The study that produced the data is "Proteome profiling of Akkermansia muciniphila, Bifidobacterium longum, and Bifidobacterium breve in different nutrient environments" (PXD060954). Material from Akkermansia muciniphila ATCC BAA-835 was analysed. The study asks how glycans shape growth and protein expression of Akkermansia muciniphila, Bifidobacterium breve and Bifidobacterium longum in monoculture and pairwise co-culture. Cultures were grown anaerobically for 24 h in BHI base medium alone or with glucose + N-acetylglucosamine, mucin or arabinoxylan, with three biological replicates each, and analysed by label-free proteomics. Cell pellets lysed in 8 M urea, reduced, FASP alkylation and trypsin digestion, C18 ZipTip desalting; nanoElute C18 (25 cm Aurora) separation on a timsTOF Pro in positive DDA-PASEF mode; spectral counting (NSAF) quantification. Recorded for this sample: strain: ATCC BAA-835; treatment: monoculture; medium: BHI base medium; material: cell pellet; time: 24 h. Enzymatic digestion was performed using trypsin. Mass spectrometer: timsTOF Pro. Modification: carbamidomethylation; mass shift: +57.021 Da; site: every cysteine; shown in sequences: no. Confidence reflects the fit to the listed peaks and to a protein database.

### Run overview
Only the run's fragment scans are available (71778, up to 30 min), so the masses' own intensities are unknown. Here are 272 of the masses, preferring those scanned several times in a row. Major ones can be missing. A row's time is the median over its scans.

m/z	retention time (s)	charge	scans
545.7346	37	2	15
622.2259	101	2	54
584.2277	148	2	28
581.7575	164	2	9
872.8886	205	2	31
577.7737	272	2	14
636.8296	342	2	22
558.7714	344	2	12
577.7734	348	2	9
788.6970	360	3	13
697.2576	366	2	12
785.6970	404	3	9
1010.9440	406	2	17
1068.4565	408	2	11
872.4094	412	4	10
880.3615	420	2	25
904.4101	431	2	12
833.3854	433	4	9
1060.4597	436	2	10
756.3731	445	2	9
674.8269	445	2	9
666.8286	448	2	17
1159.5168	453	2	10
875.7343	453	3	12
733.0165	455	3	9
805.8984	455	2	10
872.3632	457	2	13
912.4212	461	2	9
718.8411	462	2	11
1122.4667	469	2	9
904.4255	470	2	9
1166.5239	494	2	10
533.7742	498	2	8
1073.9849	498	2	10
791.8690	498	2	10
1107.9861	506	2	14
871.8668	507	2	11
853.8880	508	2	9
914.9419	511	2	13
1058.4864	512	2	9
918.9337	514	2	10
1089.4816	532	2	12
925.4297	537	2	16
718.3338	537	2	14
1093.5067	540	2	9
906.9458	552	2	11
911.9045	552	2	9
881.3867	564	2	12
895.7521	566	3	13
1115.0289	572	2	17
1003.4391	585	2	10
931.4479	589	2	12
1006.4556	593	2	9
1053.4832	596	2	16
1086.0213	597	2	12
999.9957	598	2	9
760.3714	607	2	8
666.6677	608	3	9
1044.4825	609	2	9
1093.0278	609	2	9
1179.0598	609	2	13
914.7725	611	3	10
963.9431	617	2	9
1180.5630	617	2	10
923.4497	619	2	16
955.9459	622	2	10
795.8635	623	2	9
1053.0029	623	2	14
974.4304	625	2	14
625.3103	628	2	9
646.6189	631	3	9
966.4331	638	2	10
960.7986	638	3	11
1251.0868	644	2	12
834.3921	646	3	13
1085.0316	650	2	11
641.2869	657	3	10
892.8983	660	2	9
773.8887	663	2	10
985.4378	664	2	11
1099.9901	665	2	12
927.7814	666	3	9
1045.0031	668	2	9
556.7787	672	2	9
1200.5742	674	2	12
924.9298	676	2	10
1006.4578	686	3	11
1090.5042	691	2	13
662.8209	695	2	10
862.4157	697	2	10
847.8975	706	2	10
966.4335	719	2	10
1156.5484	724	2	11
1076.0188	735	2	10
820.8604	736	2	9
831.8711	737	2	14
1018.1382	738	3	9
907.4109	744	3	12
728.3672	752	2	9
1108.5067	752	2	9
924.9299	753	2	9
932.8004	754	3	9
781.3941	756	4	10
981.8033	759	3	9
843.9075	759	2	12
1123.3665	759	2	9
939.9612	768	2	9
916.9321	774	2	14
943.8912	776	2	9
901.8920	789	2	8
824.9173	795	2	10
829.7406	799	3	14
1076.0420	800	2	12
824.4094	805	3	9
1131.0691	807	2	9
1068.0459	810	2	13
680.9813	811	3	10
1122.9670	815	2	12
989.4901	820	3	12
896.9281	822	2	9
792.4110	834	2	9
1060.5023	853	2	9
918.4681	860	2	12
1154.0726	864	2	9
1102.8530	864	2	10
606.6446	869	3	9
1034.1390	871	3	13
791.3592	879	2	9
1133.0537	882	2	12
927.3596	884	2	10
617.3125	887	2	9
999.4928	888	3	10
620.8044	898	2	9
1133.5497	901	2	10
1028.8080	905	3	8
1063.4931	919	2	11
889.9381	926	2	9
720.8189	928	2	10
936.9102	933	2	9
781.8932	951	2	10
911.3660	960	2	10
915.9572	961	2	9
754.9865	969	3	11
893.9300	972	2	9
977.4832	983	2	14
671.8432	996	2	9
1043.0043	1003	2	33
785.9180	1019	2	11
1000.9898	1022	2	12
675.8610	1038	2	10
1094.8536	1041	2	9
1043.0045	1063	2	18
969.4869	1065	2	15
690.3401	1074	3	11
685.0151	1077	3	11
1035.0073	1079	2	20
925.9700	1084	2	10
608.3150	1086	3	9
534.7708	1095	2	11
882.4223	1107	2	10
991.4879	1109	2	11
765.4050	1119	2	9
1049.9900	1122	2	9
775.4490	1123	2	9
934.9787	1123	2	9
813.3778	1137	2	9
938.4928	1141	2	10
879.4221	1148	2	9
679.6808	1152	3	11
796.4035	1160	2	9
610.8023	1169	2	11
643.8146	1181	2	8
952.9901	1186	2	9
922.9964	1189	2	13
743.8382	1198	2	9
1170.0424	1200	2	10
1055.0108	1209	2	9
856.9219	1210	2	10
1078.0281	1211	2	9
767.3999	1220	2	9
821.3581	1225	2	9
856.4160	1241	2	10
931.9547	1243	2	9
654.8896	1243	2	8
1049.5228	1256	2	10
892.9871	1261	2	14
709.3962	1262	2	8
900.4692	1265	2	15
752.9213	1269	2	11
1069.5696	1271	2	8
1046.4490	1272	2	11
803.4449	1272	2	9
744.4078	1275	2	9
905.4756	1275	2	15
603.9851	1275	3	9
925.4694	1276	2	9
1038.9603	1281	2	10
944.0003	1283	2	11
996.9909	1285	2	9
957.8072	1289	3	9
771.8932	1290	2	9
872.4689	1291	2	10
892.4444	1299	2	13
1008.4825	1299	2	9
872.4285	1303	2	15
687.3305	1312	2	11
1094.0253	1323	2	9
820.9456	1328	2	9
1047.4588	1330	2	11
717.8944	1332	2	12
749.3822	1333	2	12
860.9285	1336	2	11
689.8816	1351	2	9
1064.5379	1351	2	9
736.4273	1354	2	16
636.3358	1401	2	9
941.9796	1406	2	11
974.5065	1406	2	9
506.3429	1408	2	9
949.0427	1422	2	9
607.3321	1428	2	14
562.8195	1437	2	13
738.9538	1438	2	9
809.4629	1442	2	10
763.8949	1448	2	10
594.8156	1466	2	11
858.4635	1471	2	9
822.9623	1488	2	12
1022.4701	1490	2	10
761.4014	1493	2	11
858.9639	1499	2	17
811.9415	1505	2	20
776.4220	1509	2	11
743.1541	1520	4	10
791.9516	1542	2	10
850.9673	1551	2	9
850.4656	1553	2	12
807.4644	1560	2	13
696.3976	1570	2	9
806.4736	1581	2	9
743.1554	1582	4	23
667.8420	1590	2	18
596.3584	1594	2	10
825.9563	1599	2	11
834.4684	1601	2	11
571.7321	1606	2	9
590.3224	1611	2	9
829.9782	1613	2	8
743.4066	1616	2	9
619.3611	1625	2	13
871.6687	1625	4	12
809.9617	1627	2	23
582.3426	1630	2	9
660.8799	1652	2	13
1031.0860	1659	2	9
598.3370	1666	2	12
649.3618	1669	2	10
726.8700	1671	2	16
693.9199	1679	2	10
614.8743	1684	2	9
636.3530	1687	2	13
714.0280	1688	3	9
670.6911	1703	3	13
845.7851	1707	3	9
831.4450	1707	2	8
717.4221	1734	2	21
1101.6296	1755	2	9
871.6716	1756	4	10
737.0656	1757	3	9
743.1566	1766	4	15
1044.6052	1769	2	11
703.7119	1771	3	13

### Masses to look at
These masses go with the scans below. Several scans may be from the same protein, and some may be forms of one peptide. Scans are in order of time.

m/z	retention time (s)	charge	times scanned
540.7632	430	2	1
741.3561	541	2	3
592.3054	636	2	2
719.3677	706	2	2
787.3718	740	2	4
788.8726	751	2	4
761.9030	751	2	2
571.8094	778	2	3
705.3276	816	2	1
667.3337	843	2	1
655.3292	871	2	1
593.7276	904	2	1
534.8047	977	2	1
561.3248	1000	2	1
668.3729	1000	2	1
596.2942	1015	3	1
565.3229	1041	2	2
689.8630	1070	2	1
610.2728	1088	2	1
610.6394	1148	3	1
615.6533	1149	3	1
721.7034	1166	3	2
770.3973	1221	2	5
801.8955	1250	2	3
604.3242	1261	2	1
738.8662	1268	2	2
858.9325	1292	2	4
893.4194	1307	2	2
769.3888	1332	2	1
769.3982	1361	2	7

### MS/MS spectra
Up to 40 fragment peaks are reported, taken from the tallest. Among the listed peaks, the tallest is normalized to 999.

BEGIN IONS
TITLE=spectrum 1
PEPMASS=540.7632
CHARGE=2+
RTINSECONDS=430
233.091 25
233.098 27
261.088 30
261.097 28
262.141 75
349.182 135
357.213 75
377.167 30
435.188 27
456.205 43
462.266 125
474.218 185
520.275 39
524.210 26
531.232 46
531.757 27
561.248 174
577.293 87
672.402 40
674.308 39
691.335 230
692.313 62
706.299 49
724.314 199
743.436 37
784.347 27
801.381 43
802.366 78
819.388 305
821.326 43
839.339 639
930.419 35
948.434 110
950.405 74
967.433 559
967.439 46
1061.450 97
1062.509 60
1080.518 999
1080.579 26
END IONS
Shortlist: {"LKDYSPDDK": 0.99}
From: Nudix hydrolase domain-containing protein (Amuc_0467, B2UNT5)
Ions assigned: 262.141 y2, 357.213 b3, 377.167 y3, 456.205 y4-18, 474.218 y4, 520.275 b4, 531.757 p-18^2, 561.248 y5, 706.299 y6-18, 724.314 y6, 801.381 b7-18, 802.366 b7-17, 819.388 b7, 821.326 y7-18, 839.339 y7, 950.405 y8-17, 967.439 y8, 1080.518 p
Likely interfering peptide: MEQNDISSR [z=2] - 261.088 b2, 349.182 y3, 462.266 y4, 577.293 y5, 691.335 y6, 948.434 y8

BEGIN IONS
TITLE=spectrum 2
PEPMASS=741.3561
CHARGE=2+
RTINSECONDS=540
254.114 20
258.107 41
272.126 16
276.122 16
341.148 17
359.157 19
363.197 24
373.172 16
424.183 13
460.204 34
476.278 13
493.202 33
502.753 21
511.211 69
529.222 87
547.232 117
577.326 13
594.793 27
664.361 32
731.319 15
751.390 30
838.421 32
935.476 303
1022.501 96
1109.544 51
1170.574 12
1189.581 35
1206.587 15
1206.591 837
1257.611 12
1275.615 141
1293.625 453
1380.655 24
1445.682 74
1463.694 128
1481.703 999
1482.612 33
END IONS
Shortlist: {"TSSPSSPSSSTLTSR": 0.99}
From: Nudix hydrolase domain-containing protein (Amuc_0467, B2UNT5)
Ions assigned: 258.107 b3-18, 276.122 b3, 359.157 SSPS internal, 363.197 y3, 373.172 b4, 460.204 b5, 476.278 y4, 502.753 y10-18^2, 529.222 b6-18, 547.232 b6, 577.326 y5, 594.793 y12-18^2, 664.361 y6, 731.319 b8, 751.390 y7, 838.421 y8, 935.476 y9, 1022.501 y10, 1109.544 y11, 1189.581 y12-17, 1206.591 y12, 1275.615 y13-18, 1293.625 y13, 1380.655 y14, 1481.703 p

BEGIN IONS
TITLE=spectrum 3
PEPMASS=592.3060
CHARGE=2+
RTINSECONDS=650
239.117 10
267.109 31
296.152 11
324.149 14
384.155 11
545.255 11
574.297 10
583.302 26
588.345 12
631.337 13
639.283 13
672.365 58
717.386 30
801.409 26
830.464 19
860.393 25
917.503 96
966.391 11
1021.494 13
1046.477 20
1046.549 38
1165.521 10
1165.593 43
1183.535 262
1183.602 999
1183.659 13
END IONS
Shortlist: {"HESIEQTLAR": 0.90}
From: Nudix hydrolase domain-containing protein (Amuc_0467, B2UNT5)
Ions assigned: 239.117 a2, 267.109 b2, 583.302 p-18^2, 588.345 y5, 717.386 y6, 830.464 y7, 917.503 y8, 1046.549 y9, 1183.602 p
Likely interfering peptide: HWDVTPDDAK [z=2] - 545.255 y5, 639.283 b5, 860.393 y8, 966.391 b8, 1046.477 y9

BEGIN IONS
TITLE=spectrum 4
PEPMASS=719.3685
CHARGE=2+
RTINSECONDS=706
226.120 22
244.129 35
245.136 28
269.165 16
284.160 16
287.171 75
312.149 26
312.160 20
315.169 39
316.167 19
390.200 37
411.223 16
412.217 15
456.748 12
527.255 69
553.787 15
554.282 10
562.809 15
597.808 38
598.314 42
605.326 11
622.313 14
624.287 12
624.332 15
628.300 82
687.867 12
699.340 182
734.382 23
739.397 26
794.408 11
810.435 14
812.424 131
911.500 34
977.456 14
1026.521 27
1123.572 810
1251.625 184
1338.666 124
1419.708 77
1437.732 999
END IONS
Shortlist: {"VSGAPDVLATHAGDK": 0.99}
From: FAD linked oxidase domain protein (Amuc_1466, B2UL15)
Ions assigned: 226.120 b3-18, 244.129 b3, 287.171 a4, 315.169 b4, 390.200 y4, 412.217 b5, 597.808 y12^2, 598.314 y12^2 13C, 628.300 y6, 699.340 y7, 739.397 b8, 794.408 y8-18, 810.435 b9, 812.424 y8, 1026.521 y10, 1123.572 y11, 1251.625 y13, 1338.666 y14, 1437.732 p

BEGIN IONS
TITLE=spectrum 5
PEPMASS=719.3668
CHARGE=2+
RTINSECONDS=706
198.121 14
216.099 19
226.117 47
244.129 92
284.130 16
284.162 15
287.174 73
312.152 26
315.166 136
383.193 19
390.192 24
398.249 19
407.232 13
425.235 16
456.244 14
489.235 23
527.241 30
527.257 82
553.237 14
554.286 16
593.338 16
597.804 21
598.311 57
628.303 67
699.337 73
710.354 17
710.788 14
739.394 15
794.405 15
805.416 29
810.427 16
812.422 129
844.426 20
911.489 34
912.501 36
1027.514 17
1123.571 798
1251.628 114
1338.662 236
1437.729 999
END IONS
The same precursor as scan 4 and at about the same time. Shared peaks include that scan's y4, y6, y7, y8, y11, y12^2, y13 and y14.
Shortlist: {"VSGAPDVLATHAGDK": 0.99}
From: FAD linked oxidase domain protein (Amuc_1466, B2UL15)
Ions assigned: 216.099 SGA internal, 226.117 b3-18, 244.129 b3, 312.152 PDV internal, 315.166 b4, 383.193 APDV internal, 390.192 y4, 425.235 PDVL internal, 456.244 y9^2, 527.241 b6, 527.257 y5, 597.804 y12^2, 628.303 y6, 699.337 y7, 710.354 p-18^2, 739.394 b8, 794.405 y8-18, 810.427 b9, 812.422 y8, 911.489 b10, 912.501 b10 13C, 1123.571 y11, 1251.628 y13, 1338.662 y14, 1437.729 p

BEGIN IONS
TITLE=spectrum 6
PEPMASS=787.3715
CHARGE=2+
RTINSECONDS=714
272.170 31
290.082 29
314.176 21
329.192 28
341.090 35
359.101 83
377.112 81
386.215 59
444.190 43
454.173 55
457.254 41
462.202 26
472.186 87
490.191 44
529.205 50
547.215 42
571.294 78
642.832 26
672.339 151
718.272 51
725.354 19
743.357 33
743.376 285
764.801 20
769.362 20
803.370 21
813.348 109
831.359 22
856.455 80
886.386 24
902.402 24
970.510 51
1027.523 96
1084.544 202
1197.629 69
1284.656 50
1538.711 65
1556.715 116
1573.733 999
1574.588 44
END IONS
Shortlist: {"ECSIGGNIATNAGGPR": 0.99}
From: FAD linked oxidase domain protein (Amuc_1466, B2UL15)
Ions assigned: 272.170 y2, 290.082 b2, 329.192 y3, 359.101 b3-18, 377.112 b3, 386.215 y4, 457.254 y5, 462.202 a4, 472.186 b4-18, 490.191 b4, 529.205 b5-18, 547.215 b5, 571.294 y6, 642.832 y14^2, 672.339 y7, 718.272 b7, 743.376 y8, 803.370 a8, 813.348 b8-18, 831.359 b8, 856.455 y9, 902.402 b9, 970.510 y10, 1027.523 y11, 1084.544 y12, 1197.629 y13, 1284.656 y14, 1573.733 p

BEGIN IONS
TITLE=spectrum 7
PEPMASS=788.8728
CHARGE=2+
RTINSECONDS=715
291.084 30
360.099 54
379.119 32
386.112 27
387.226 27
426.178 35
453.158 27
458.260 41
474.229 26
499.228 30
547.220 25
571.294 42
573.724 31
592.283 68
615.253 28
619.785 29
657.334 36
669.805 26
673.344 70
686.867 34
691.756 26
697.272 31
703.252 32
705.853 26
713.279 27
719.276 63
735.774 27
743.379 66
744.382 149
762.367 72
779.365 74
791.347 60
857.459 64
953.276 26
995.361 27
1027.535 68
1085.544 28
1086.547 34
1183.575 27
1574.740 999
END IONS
Shortlist: {"ECSIGGNIATNAGGPR via the M+3 peak": 0.50}
From: FAD linked oxidase domain protein (Amuc_1466, B2UL15), if the peptide is right
Ions assigned: 547.220 b5, 571.294 y6, 743.379 y8, 744.382 y8 13C, 1027.535 y11

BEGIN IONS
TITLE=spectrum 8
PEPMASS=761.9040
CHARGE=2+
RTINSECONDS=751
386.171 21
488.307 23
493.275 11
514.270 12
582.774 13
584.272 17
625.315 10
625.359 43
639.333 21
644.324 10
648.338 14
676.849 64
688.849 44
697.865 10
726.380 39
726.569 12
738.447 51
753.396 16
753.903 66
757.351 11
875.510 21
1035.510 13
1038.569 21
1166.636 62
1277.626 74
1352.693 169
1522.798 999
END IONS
Shortlist: {"AVGEGAYHLHELVK": 0.99}
From: FAD linked oxidase domain protein (Amuc_1466, B2UL15)
Ions assigned: 488.307 y4, 493.275 LHEL internal, 582.774 b11^2, 625.359 y5, 639.333 y11-18^2, 648.338 y11^2, 676.849 y12^2, 688.849 b13^2, 726.380 y13^2, 738.447 y6, 753.396 p-17^2, 875.510 y7, 1035.510 b10, 1038.569 y8, 1166.636 y10, 1277.626 b12, 1352.693 y12, 1522.798 p

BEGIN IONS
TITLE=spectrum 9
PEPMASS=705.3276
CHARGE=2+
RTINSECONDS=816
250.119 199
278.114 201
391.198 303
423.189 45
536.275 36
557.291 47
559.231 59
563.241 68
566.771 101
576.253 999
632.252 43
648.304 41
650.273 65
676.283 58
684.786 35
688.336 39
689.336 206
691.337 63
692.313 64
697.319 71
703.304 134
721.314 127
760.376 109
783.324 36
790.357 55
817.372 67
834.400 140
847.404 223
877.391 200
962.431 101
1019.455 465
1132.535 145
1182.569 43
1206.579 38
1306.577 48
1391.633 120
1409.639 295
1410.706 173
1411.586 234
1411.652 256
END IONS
Shortlist: {"NYLGDSALPSGCR": 0.99}
From: FAD linked oxidase domain protein (Amuc_1466, B2UL15)
Ions assigned: 250.119 a2, 278.114 b2, 391.198 b3, 559.231 y5-17, 563.241 b5, 566.771 y11^2, 576.253 y5, 648.304 y12^2, 650.273 b6, 689.336 y6, 703.304 b7-18, 721.314 b7, 760.376 y7, 817.372 b8-17, 834.400 b8, 847.404 y8, 962.431 y9, 1019.455 y10, 1132.535 y11, 1409.639 p

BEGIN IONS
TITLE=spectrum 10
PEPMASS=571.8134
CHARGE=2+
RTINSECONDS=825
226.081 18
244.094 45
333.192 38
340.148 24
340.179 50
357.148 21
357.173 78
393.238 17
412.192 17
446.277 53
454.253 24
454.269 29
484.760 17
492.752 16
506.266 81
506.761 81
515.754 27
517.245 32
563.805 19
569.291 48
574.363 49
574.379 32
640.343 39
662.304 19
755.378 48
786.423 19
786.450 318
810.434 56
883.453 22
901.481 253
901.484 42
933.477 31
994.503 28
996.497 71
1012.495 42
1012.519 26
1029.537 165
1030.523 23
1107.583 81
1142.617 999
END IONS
Shortlist: {"LQDPDKLWK": 0.99}
From: Nudix hydrolase domain-containing protein (Amuc_0467, B2UNT5)
Ions assigned: 244.094 QD internal, 333.192 y2, 340.148 b3-17, 340.179 b6-18^2, 357.173 b3, 446.277 y3, 454.269 PDKL internal, 506.266 y8-18^2, 506.761 y8-17^2, 574.363 y4, 640.343 PDKLW internal, 786.450 y6, 810.434 b7, 883.453 y7-18, 901.481 y7, 996.497 b8, 1012.519 y8-17, 1029.537 y8, 1142.617 p

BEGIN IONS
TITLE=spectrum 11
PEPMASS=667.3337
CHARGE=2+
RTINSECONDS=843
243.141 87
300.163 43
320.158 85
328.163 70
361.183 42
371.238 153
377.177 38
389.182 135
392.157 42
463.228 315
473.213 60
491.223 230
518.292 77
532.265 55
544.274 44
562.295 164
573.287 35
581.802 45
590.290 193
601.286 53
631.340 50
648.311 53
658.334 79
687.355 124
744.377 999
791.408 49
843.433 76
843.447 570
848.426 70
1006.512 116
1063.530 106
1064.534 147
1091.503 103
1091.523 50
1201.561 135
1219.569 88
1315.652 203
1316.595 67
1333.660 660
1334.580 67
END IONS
Shortlist: {"GGGVGYVGGCVPVR": 0.99}
From: FAD linked oxidase domain protein (Amuc_1466, B2UL15)
Ions assigned: 300.163 a5, 320.158 VGY internal, 328.163 b5, 371.238 y3, 377.177 GVGY internal, 463.228 a6, 473.213 b6-18, 491.223 b6, 532.265 y10^2, 562.295 a7, 573.287 y11-17^2, 581.802 y11^2, 590.290 b7, 658.334 p-18^2, 687.355 y6, 744.377 y7, 843.447 y8, 1006.512 y9, 1063.530 y10, 1333.660 p
Likely interfering peptide: LQENGSWTIER [z=2] - 518.292 y4, 848.426 y7, 1091.503 y9, 1219.569 y10

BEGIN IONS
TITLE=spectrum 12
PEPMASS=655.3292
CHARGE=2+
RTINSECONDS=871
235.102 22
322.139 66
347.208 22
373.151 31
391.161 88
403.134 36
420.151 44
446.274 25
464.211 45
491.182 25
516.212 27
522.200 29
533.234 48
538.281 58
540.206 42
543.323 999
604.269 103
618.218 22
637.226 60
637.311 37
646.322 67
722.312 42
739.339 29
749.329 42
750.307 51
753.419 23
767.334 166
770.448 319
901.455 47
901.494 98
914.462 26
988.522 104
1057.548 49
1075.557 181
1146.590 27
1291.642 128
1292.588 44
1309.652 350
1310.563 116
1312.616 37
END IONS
Shortlist: {"YASSMNIPVTAR": 0.99}
From: FAD linked oxidase domain protein (Amuc_1466, B2UL15)
Ions assigned: 322.139 b3, 347.208 y3, 391.161 b4-18, 420.151 SSMN internal, 446.274 y4, 522.200 b5-18, 538.281 y10^2, 540.206 b5, 543.323 y5, 637.226 b6-17, 646.322 p-18^2, 739.339 a7, 749.329 b7-18, 750.307 b7-17, 753.419 y7-17, 767.334 b7, 770.448 y7, 901.494 y8, 988.522 y9, 1057.548 y10-18, 1075.557 y10, 1146.590 y11, 1309.652 p

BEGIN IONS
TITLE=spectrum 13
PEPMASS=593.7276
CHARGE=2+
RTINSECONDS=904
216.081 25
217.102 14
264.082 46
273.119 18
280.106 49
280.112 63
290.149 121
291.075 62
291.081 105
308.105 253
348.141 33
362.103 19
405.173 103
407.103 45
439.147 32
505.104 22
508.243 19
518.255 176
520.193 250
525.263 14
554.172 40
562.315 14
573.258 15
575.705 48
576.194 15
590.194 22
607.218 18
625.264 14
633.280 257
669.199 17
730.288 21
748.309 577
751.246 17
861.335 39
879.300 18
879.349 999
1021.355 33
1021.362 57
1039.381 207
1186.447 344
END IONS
Shortlist: {"FCMDDLDDR": 0.99}
From: Nudix hydrolase domain-containing protein (Amuc_0467, B2UNT5)
Ions assigned: 273.119 y2-17, 280.112 a2, 290.149 y2, 308.105 b2, 362.103 MDD internal, 405.173 y3, 407.103 CMD internal, 439.147 b3, 518.255 y4, 520.193 y8^2, 554.172 b4, 633.280 y5, 669.199 b5, 748.309 y6, 861.335 y7-18, 879.300 b7-18, 879.349 y7, 1021.362 y8-18, 1039.381 y8, 1186.447 p

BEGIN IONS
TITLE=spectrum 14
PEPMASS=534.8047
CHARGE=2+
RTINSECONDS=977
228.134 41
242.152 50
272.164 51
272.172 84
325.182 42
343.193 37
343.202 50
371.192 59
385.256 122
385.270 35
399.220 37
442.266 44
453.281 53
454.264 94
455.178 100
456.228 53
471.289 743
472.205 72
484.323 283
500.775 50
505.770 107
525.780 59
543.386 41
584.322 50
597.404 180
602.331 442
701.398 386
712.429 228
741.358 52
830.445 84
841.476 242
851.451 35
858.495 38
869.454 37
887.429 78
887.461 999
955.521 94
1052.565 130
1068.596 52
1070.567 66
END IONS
Shortlist: {"LNEDIVIPR": 0.99}
From: FAD linked oxidase domain protein (Amuc_1466, B2UL15)
Ions assigned: 228.134 b2, 272.172 y2, 385.256 y3, 455.178 b4-17, 472.205 b4, 484.323 y4, 597.404 y5, 712.429 y6, 841.476 y7, 955.521 y8

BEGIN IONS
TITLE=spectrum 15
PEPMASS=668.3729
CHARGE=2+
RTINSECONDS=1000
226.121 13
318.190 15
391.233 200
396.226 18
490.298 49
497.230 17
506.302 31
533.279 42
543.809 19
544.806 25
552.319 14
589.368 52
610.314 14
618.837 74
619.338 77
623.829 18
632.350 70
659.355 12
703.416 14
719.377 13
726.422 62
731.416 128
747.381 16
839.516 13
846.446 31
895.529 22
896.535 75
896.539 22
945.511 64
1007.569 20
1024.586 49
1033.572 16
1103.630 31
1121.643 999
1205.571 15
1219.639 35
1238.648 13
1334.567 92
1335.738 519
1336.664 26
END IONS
Shortlist: {"VDPQGLHVVPFK": 0.99}
From: Nudix hydrolase domain-containing protein (Amuc_0467, B2UNT5)
Ions assigned: 391.233 y3, 396.226 PQGL internal, 490.298 y4, 497.230 b5, 533.279 PQGLH internal, 589.368 y5, 610.314 b6, 618.837 y11^2, 619.338 y11^2 13C, 632.350 PQGLHV internal, 719.377 a7, 726.422 y6, 747.381 b7, 839.516 y7, 846.446 b8, 896.535 y8, 945.511 b9, 1007.569 y9-17, 1024.586 y9, 1121.643 y10, 1219.639 y11-17, 1335.738 p

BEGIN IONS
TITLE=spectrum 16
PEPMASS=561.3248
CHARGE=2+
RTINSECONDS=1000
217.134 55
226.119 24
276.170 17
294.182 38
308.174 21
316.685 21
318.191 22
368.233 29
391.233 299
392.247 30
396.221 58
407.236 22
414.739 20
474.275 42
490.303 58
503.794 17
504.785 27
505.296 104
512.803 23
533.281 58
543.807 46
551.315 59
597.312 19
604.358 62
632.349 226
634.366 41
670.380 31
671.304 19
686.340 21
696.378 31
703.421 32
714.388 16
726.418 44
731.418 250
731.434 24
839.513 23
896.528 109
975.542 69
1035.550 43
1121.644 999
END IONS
Compared with scan 15, this peptide measures about 214.10 Da lighter. The peaks in common include scan 15's y3, y4, y6, y7 and y8. Moved by the same mass: that scan's b6 to 396.221 (b4 here), b7 to 533.281 (b5 here), b8 to 632.349 (b6 here), b9 to 731.418 (b7 here).
Shortlist: {"PQGLHVVPFK": 0.99}
From: Nudix hydrolase domain-containing protein (Amuc_0467, B2UNT5)
Ions assigned: 226.119 b2, 276.170 y2-18, 294.182 y2, 308.174 GLH internal, 316.685 b6^2, 391.233 y3, 396.221 b4, 414.739 b8^2, 490.303 y4, 512.803 y9^2, 533.281 b5, 604.358 a6, 632.349 b6, 703.421 a7, 714.388 b7-17, 726.418 y6, 731.418 b7, 839.513 y7, 896.528 y8, 975.542 b9, 1121.644 p

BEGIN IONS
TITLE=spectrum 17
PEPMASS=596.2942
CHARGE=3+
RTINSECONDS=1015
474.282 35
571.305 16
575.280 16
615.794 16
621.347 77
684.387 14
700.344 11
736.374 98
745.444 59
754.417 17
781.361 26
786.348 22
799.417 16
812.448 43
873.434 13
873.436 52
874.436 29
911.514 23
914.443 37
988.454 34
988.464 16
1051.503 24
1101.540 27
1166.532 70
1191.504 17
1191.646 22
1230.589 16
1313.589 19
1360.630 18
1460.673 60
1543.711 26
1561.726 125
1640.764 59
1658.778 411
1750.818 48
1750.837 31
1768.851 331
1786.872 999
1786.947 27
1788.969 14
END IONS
Shortlist: {"KPTTEELDHDFLWR": 0.99}
From: Nudix hydrolase domain-containing protein (Amuc_0467, B2UNT5)
Ions assigned: 474.282 y3, 615.794 y9^2, 621.347 y4, 736.374 y5, 781.361 y12^2, 799.417 b7, 873.436 y6, 874.436 y6 13C, 914.443 b8, 988.464 y7, 1051.503 b9, 1101.540 y8, 1166.532 b10, 1230.589 y9, 1313.589 b11, 1460.673 y11, 1543.711 y12-18, 1561.726 y12, 1640.764 y13-18, 1658.778 y13, 1786.872 p
Likely interfering peptide: KAEEILAGVQPTVTSIK [z=3] - 571.305 b5, 684.387 b6, 745.444 y7, 812.448 b8, 911.514 b9

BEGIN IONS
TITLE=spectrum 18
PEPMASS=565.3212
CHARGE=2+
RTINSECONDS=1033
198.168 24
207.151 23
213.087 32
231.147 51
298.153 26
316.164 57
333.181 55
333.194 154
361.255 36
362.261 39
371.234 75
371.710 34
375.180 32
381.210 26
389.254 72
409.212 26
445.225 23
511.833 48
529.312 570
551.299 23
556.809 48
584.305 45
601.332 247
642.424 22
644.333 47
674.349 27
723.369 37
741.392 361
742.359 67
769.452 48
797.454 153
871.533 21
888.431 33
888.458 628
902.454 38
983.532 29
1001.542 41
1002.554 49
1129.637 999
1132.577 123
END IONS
Shortlist: {"KIFPDPVWK": 0.99}
From: Nudix hydrolase domain-containing protein (Amuc_0467, B2UNT5)
Ions assigned: 213.087 PD internal, 316.164 y2-17, 333.194 y2, 361.255 a3, 389.254 b3, 529.312 y4, 556.809 p-17^2, 584.305 b5-17, 601.332 b5, 644.333 y5, 741.392 y6, 797.454 b7, 888.458 y7, 983.532 b8, 1001.542 y8, 1002.554 y8 13C, 1129.637 p

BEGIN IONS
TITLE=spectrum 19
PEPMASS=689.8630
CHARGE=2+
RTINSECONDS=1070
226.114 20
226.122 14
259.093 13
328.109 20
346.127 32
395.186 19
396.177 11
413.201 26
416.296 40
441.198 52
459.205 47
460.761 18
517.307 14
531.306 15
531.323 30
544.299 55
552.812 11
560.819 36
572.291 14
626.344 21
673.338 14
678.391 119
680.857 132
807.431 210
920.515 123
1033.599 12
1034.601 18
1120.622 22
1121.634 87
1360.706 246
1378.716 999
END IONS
Shortlist: {"EESLIEFDKLR": 0.99}
From: Nudix hydrolase domain-containing protein (Amuc_0467, B2UNT5)
Ions assigned: 259.093 b2, 328.109 b3-18, 346.127 b3, 416.296 y3, 441.198 b4-18, 459.205 b4, 460.761 y7^2, 517.307 y8^2, 531.323 y4, 544.299 a5, 560.819 y9^2, 572.291 b5, 678.391 y5, 680.857 p-18^2, 807.431 y6, 920.515 y7, 1033.599 y8, 1120.622 y9, 1378.716 p

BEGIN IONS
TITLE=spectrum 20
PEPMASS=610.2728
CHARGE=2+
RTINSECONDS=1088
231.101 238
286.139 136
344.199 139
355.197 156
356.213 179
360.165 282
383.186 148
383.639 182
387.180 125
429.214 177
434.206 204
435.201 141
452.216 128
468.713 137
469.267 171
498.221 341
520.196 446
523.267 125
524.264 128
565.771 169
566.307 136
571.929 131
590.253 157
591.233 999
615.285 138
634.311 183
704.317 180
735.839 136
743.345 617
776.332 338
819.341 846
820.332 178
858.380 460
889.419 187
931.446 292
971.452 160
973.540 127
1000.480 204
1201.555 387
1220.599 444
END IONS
Shortlist: {"ETGLDIACFGH": 0.99}
From: FAD linked oxidase domain protein (Amuc_1466, B2UL15)
Ions assigned: 286.139 GLD internal, 360.165 y3, 498.221 b5-18, 520.196 y4, 591.233 y5, 704.317 y6, 819.341 y7

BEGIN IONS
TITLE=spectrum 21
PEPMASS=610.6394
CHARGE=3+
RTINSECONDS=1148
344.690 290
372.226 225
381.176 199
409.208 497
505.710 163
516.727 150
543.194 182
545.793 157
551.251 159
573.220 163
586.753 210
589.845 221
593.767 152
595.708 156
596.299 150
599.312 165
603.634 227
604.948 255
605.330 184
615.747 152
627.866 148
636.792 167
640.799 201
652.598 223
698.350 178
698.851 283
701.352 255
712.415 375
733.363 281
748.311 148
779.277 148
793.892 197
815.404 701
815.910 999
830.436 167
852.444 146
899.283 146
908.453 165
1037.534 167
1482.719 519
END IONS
Shortlist: {"SLFSGTKEESLIEFDK": 0.65}
From: Nudix hydrolase domain-containing protein (Amuc_0467, B2UNT5), if the peptide is right
Ions assigned: 409.208 y3, 698.350 y12^2, 698.851 y12^2 13C, 733.363 y13-17^2, 815.404 y14^2, 815.910 y14^2 13C, 1482.719 y13

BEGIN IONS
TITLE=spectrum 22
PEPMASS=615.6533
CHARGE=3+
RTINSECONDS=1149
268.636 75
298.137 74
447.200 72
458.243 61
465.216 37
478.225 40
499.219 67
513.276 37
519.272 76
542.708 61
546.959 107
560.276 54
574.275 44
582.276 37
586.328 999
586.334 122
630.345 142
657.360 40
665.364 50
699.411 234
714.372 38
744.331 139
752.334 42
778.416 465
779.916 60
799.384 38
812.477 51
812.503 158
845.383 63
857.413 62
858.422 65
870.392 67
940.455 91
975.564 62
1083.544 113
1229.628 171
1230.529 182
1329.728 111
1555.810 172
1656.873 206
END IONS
Shortlist: {"TSTPEAPWYIIPADRK": 0.90}
From: Nudix hydrolase domain-containing protein (Amuc_0467, B2UNT5)
Ions assigned: 298.137 PEA internal, 447.200 PWY internal, 586.328 y5, 665.364 y11^2, 699.411 y6, 744.331 PEAPWY internal, 778.416 y13^2, 812.503 y7, 870.392 b8, 975.564 y8, 1329.728 y11, 1555.810 y13, 1656.873 y14

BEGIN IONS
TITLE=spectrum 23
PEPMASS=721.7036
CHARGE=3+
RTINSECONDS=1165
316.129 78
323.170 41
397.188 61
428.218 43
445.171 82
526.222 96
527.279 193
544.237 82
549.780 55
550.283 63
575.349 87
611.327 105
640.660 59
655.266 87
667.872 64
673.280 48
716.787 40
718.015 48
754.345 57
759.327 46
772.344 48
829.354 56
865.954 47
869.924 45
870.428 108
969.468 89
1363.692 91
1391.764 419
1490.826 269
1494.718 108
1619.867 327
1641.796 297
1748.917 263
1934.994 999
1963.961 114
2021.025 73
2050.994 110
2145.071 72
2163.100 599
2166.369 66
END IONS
Shortlist: {"EVWEEVGLRPTEYTIVSR": 0.99}
From: Nudix hydrolase domain-containing protein (Amuc_0467, B2UNT5)
Ions assigned: 316.129 WE internal, 397.188 b3-18, 445.171 WEE internal, 526.222 b4-18, 544.237 b4, 549.780 b9^2, 550.283 b9^2 13C, 575.349 y5, 611.327 y10^2, 655.266 b5-18, 667.872 y11^2, 673.280 b5, 754.345 b6-18, 772.344 b6, 865.954 y15-18^2, 1391.764 y12, 1490.826 y13, 1619.867 y14, 1748.917 y15, 1934.994 y16, 2163.100 p

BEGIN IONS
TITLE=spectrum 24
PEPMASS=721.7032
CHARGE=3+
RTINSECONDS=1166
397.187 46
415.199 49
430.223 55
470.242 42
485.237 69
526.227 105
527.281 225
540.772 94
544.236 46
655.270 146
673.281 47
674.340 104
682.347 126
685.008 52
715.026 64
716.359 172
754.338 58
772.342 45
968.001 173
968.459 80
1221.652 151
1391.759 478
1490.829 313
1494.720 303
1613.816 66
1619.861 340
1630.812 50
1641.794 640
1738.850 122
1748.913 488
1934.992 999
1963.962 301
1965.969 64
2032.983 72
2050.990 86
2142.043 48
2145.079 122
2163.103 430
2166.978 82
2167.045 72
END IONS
Same precursor as scan 23 and at about the same time. The peaks in common include scan 23's b4, b5, b6, y12, y13, y14, y15 and y16.
Shortlist: {"EVWEEVGLRPTEYTIVSR": 0.90}
From: Nudix hydrolase domain-containing protein (Amuc_0467, B2UNT5)
Ions assigned: 397.187 b3-18, 415.199 b3, 526.227 b4-18, 540.772 b9-18^2, 544.236 b4, 655.270 b5-18, 673.281 b5, 754.338 b6-18, 772.342 b6, 968.001 y16^2, 1221.652 y10, 1391.759 y12, 1490.829 y13, 1619.861 y14, 1748.913 y15, 1934.992 y16, 2163.103 p

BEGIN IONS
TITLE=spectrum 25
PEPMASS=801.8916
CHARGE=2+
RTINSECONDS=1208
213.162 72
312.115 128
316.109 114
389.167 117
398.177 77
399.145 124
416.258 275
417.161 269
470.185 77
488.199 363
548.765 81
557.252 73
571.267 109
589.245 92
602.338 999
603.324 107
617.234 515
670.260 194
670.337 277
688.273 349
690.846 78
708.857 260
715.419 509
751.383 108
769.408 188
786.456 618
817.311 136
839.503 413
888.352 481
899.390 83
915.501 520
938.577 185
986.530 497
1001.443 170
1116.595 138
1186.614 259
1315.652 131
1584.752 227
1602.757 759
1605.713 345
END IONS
Shortlist: {"ADTEAEAEAIWQLR": 0.99}
From: FAD linked oxidase domain protein (Amuc_1466, B2UL15)
Ions assigned: 389.167 a4, 399.145 b4-18, 416.258 y3, 417.161 b4, 470.185 b5-18, 488.199 b5, 589.245 a6, 602.338 y4, 617.234 b6, 670.260 b7-18, 688.273 b7, 708.857 y12^2, 715.419 y5, 786.456 y6, 817.311 b8, 888.352 b9, 915.501 y7, 986.530 y8, 1001.443 b10, 1186.614 y10, 1315.652 y11, 1602.757 p

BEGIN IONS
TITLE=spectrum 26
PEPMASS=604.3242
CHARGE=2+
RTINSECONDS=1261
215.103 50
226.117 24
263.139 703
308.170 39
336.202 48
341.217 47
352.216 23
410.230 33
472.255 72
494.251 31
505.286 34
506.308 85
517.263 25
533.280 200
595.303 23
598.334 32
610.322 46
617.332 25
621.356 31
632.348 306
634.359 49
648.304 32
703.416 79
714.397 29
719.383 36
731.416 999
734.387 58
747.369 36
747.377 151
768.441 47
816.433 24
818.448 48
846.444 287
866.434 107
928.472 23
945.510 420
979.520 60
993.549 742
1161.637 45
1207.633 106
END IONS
Relative to scan 15, this peptide measures about 128.10 Da lighter. Recurring here: that scan's b6, b7, b8 and b9. Shifted by that mass: that scan's y3 to 263.139 (y2 here), y6 to 598.334 (y5 here), y8 to 768.441 (y7 here), y10 to 993.549 (y9 here).
Shortlist: {"VDPQGLHVVPF": 0.99}
From: Nudix hydrolase domain-containing protein (Amuc_0467, B2UNT5)
Ions assigned: 215.103 b2, 226.117 PQ internal, 263.139 y2, 308.170 GLH internal, 336.202 HVV internal, 533.280 PQGLH internal, 598.334 y5, 610.322 b6, 632.348 PQGLHV internal, 719.383 a7, 747.377 b7, 768.441 y7, 818.448 a8, 846.444 b8, 945.510 b9, 993.549 y9

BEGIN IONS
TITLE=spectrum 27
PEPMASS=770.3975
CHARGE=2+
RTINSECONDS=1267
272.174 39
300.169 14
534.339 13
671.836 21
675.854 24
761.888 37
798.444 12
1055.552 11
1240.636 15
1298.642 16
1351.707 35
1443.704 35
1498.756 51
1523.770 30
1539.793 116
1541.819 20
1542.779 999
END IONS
Shortlist: {"WIGQEQTYFLVR": 0.90}
From: Nudix hydrolase domain-containing protein (Amuc_0467, B2UNT5)
Ions assigned: 272.174 a2, 300.169 b2, 534.339 y4, 761.888 p-17^2, 798.444 y6, 1055.552 y8, 1240.636 y10, 1539.793 p

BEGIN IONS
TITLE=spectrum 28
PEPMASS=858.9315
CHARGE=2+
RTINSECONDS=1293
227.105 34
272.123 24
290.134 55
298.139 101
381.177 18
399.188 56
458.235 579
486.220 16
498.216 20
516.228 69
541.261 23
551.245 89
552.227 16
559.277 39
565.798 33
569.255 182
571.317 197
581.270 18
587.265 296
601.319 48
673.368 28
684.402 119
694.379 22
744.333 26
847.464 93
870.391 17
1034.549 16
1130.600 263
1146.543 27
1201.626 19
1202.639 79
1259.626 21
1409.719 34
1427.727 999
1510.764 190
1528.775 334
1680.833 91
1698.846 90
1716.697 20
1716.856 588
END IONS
Relative to scan 22, the neutral mass is about 128.09 Da lighter. The peaks in common include scan 22's b8. Shifted by that mass: scan 22's y5 to 458.235 (y4 here), y6 to 571.317 (y5 here), y7 to 684.402 (y6 here), y8 to 847.464 (y7 here), y11 to 1201.626 (y10 here).
Shortlist: {"TSTPEAPWYIIPADR": 0.99}
From: Nudix hydrolase domain-containing protein (Amuc_0467, B2UNT5)
Ions assigned: 272.123 b3-18, 290.134 b3, 298.139 PEA internal, 399.188 TPEA internal, 458.235 y4, 498.216 b5-18, 516.228 b5, 565.798 y9^2, 569.255 b6-18, 571.317 y5, 581.270 PEAPW internal, 587.265 b6, 601.319 y10^2, 673.368 PWYII internal, 684.402 y6, 744.333 PEAPWY internal, 847.464 y7, 870.391 b8, 1130.600 y9, 1146.543 b10, 1201.626 y10, 1259.626 b11, 1427.727 b13, 1510.764 y13-18, 1528.775 y13, 1716.856 p

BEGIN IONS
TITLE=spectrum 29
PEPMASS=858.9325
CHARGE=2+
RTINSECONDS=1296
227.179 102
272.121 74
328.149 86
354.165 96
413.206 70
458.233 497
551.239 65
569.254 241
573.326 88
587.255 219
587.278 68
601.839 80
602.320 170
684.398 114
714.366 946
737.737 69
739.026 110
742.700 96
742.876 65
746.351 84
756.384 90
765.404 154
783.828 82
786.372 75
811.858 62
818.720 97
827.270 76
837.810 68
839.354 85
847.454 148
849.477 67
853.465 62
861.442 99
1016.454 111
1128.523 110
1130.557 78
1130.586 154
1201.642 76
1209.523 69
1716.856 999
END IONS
Same precursor as scan 28 and at about the same time. Shared peaks include scan 28's b6, y4, y6, y7, y9 and y10.
Shortlist: {"TSTPEAPWYIIPADR": 0.90}
From: Nudix hydrolase domain-containing protein (Amuc_0467, B2UNT5)
Ions assigned: 272.121 b3-18, 328.149 TPE internal, 458.233 y4, 569.254 b6-18, 587.278 b6, 684.398 y6, 714.366 y12^2, 756.384 y13-17^2, 847.454 y7, 1128.523 b10-18, 1130.586 y9, 1201.642 y10, 1716.856 p

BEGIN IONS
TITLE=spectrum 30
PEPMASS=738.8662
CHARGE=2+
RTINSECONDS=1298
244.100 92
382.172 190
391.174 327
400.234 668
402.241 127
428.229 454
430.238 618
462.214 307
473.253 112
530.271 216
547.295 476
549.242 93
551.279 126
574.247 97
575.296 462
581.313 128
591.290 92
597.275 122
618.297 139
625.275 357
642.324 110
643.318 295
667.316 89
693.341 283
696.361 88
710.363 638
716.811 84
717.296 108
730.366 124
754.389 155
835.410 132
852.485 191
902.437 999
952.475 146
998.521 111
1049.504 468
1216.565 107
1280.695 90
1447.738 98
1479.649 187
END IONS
Shortlist: {"ALGWFYPPDPASR": 0.90}
From: FAD linked oxidase domain protein (Amuc_1466, B2UL15)
Ions assigned: 391.174 GWF internal, 400.234 a4, 428.229 b4, 430.238 y4, 575.296 b5, 618.297 y10^2, 642.324 y6, 730.366 p-17^2, 835.410 b7, 902.437 y8, 1049.504 y9

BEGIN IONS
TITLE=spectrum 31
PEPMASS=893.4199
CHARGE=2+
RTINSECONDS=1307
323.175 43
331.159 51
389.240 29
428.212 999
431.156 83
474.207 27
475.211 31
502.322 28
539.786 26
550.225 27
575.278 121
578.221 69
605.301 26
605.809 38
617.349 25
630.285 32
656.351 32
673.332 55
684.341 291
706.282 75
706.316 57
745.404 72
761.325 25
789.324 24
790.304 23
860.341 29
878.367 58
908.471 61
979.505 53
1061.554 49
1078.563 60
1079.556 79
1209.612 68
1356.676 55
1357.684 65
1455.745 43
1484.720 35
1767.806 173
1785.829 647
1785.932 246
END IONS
Shortlist: {"WDEFQTAYQDLIEK": 0.99}
From: Nudix hydrolase domain-containing protein (Amuc_0467, B2UNT5)
Ions assigned: 389.240 y3, 431.156 b3, 502.322 y4, 550.225 a4, 578.221 b4, 617.349 y5, 706.282 b5, 745.404 y6, 789.324 b6-18, 790.304 b6-17, 878.367 b7, 908.471 y7, 979.505 y8, 1484.720 y12, 1785.829 p

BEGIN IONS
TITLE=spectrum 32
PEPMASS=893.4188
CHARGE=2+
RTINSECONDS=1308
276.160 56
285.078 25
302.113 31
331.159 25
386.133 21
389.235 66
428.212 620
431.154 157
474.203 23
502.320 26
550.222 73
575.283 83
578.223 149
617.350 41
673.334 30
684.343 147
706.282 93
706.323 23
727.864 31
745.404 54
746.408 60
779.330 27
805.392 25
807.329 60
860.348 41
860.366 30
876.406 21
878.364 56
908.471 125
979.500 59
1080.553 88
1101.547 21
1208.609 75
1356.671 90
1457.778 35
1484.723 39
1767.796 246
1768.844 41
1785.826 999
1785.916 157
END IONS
The same precursor as scan 31 and at about the same time. The peaks in common include scan 31's b7, y3, y4, y5, y6, y7, y8 and y12.
Shortlist: {"WDEFQTAYQDLIEK": 0.99}
From: Nudix hydrolase domain-containing protein (Amuc_0467, B2UNT5)
Ions assigned: 302.113 b2, 389.235 y3, 431.154 b3, 502.320 y4, 578.223 b4, 617.350 y5, 706.282 b5, 745.404 y6, 779.330 a6, 807.329 b6, 860.366 b7-18, 878.364 b7, 908.471 y7, 979.500 y8, 1080.553 y9, 1208.609 y10, 1484.723 y12, 1785.826 p

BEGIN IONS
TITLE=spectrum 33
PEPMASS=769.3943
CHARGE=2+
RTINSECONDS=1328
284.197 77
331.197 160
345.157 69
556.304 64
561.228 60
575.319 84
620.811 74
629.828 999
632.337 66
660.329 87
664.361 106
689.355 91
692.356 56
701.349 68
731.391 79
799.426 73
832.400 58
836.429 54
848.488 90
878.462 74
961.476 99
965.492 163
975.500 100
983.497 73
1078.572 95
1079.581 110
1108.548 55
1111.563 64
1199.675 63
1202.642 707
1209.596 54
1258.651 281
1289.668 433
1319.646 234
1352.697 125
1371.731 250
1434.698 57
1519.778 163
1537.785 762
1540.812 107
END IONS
Shortlist: {"NALQQFFGPGFPSK": 0.90}
From: Nudix hydrolase domain-containing protein (Amuc_0467, B2UNT5)
Ions assigned: 331.197 y3, 632.337 y6, 689.355 y7, 832.400 b7-17, 836.429 y8, 965.492 y9-18, 983.497 y9, 1111.563 y10, 1352.697 y12, 1537.785 p

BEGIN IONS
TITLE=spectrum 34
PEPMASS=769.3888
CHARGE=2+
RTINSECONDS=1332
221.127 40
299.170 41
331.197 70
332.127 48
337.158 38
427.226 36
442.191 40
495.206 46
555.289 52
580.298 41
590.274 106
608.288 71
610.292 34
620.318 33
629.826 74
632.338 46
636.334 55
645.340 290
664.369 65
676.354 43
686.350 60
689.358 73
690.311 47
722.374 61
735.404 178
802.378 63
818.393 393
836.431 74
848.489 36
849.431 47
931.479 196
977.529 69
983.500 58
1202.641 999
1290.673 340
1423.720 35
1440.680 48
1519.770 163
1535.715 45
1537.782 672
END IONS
The same precursor as scan 33 and at about the same time. The peaks in common include that scan's y3, y6, y7, y8 and y9.
Shortlist: {"NALQQFFGPGFPSK": 0.90}
From: Nudix hydrolase domain-containing protein (Amuc_0467, B2UNT5)
Ions assigned: 299.170 b3, 331.197 y3, 427.226 b4, 555.289 b5, 620.318 y11^2, 632.338 y6, 689.358 y7, 836.431 y8, 849.431 b7, 983.500 y9, 1423.720 y13, 1537.782 p
Likely interfering peptide: TFSPQEIASM(ox)VLAK [z=2] - 664.369 y6, 690.311 b6, 735.404 y7, 848.489 y8, 977.529 y9, 1202.641 y11

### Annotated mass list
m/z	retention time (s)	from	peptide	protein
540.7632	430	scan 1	LKDYSPDDK	Nudix hydrolase domain-containing protein (B2UNT5)
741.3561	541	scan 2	TSSPSSPSSSTLTSR	Nudix hydrolase domain-containing protein (B2UNT5)
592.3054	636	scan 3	HESIEQTLAR	Nudix hydrolase domain-containing protein (B2UNT5)
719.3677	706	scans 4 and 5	VSGAPDVLATHAGDK	FAD linked oxidase domain protein (B2UL15)
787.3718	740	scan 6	ECSIGGNIATNAGGPR	FAD linked oxidase domain protein (B2UL15)
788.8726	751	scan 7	ECSIGGNIATNAGGPR via the M+3 peak (uncertain)	FAD linked oxidase domain protein (B2UL15), if the peptide is right
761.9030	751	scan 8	AVGEGAYHLHELVK	FAD linked oxidase domain protein (B2UL15)
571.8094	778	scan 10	LQDPDKLWK	Nudix hydrolase domain-containing protein (B2UNT5)
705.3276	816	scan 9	NYLGDSALPSGCR	FAD linked oxidase domain protein (B2UL15)
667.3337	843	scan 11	GGGVGYVGGCVPVR	FAD linked oxidase domain protein (B2UL15)
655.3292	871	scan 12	YASSMNIPVTAR	FAD linked oxidase domain protein (B2UL15)
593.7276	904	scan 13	FCMDDLDDR	Nudix hydrolase domain-containing protein (B2UNT5)
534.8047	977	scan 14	LNEDIVIPR	FAD linked oxidase domain protein (B2UL15)
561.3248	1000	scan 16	PQGLHVVPFK	Nudix hydrolase domain-containing protein (B2UNT5)
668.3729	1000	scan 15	VDPQGLHVVPFK	Nudix hydrolase domain-containing protein (B2UNT5)
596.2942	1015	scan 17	KPTTEELDHDFLWR	Nudix hydrolase domain-containing protein (B2UNT5)
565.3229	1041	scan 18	KIFPDPVWK	Nudix hydrolase domain-containing protein (B2UNT5)
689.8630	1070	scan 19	EESLIEFDKLR	Nudix hydrolase domain-containing protein (B2UNT5)
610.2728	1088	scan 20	ETGLDIACFGH	FAD linked oxidase domain protein (B2UL15)
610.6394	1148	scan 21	SLFSGTKEESLIEFDK (uncertain)	Nudix hydrolase domain-containing protein (B2UNT5), if the peptide is right
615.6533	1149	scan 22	TSTPEAPWYIIPADRK	Nudix hydrolase domain-containing protein (B2UNT5)
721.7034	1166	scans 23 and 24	EVWEEVGLRPTEYTIVSR	Nudix hydrolase domain-containing protein (B2UNT5)
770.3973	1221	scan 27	WIGQEQTYFLVR	Nudix hydrolase domain-containing protein (B2UNT5)
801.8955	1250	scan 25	ADTEAEAEAIWQLR	FAD linked oxidase domain protein (B2UL15)
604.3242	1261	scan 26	VDPQGLHVVPF	Nudix hydrolase domain-containing protein (B2UNT5)
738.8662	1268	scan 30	ALGWFYPPDPASR	FAD linked oxidase domain protein (B2UL15)
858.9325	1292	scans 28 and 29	TSTPEAPWYIIPADR	Nudix hydrolase domain-containing protein (B2UNT5)
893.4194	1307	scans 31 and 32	WDEFQTAYQDLIEK	Nudix hydrolase domain-containing protein (B2UNT5)
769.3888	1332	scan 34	NALQQFFGPGFPSK	Nudix hydrolase domain-containing protein (B2UNT5)
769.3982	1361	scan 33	NALQQFFGPGFPSK	Nudix hydrolase domain-containing protein (B2UNT5)

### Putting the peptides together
- Scans 1, 2, 3, 10, 13, 15, 16, 17, 18, 19, 22, 23, 24, 26, 27, 28, 29, 31, 32, 33 and 34: 17 peptides of Nudix hydrolase domain-containing protein (Amuc_0467, B2UNT5). These scans cover residues 47-74, 92-103, 145-158, 164-178, 193-201, 209-219, 260-285, 314-322, 362-379 and 382-411 of its 447 residues. Scan 21 may belong here too.
- Scans 4, 5, 6, 8, 9, 11, 12, 14, 20, 25 and 30: 10 peptides of FAD linked oxidase domain protein (Amuc_1466, B2UL15). These scans cover residues 16-30, 55-80, 120-132, 134-149, 259-271, 307-320, 335-343, 359-369 and 428-441 of its 458 residues. Scan 7 may belong here too.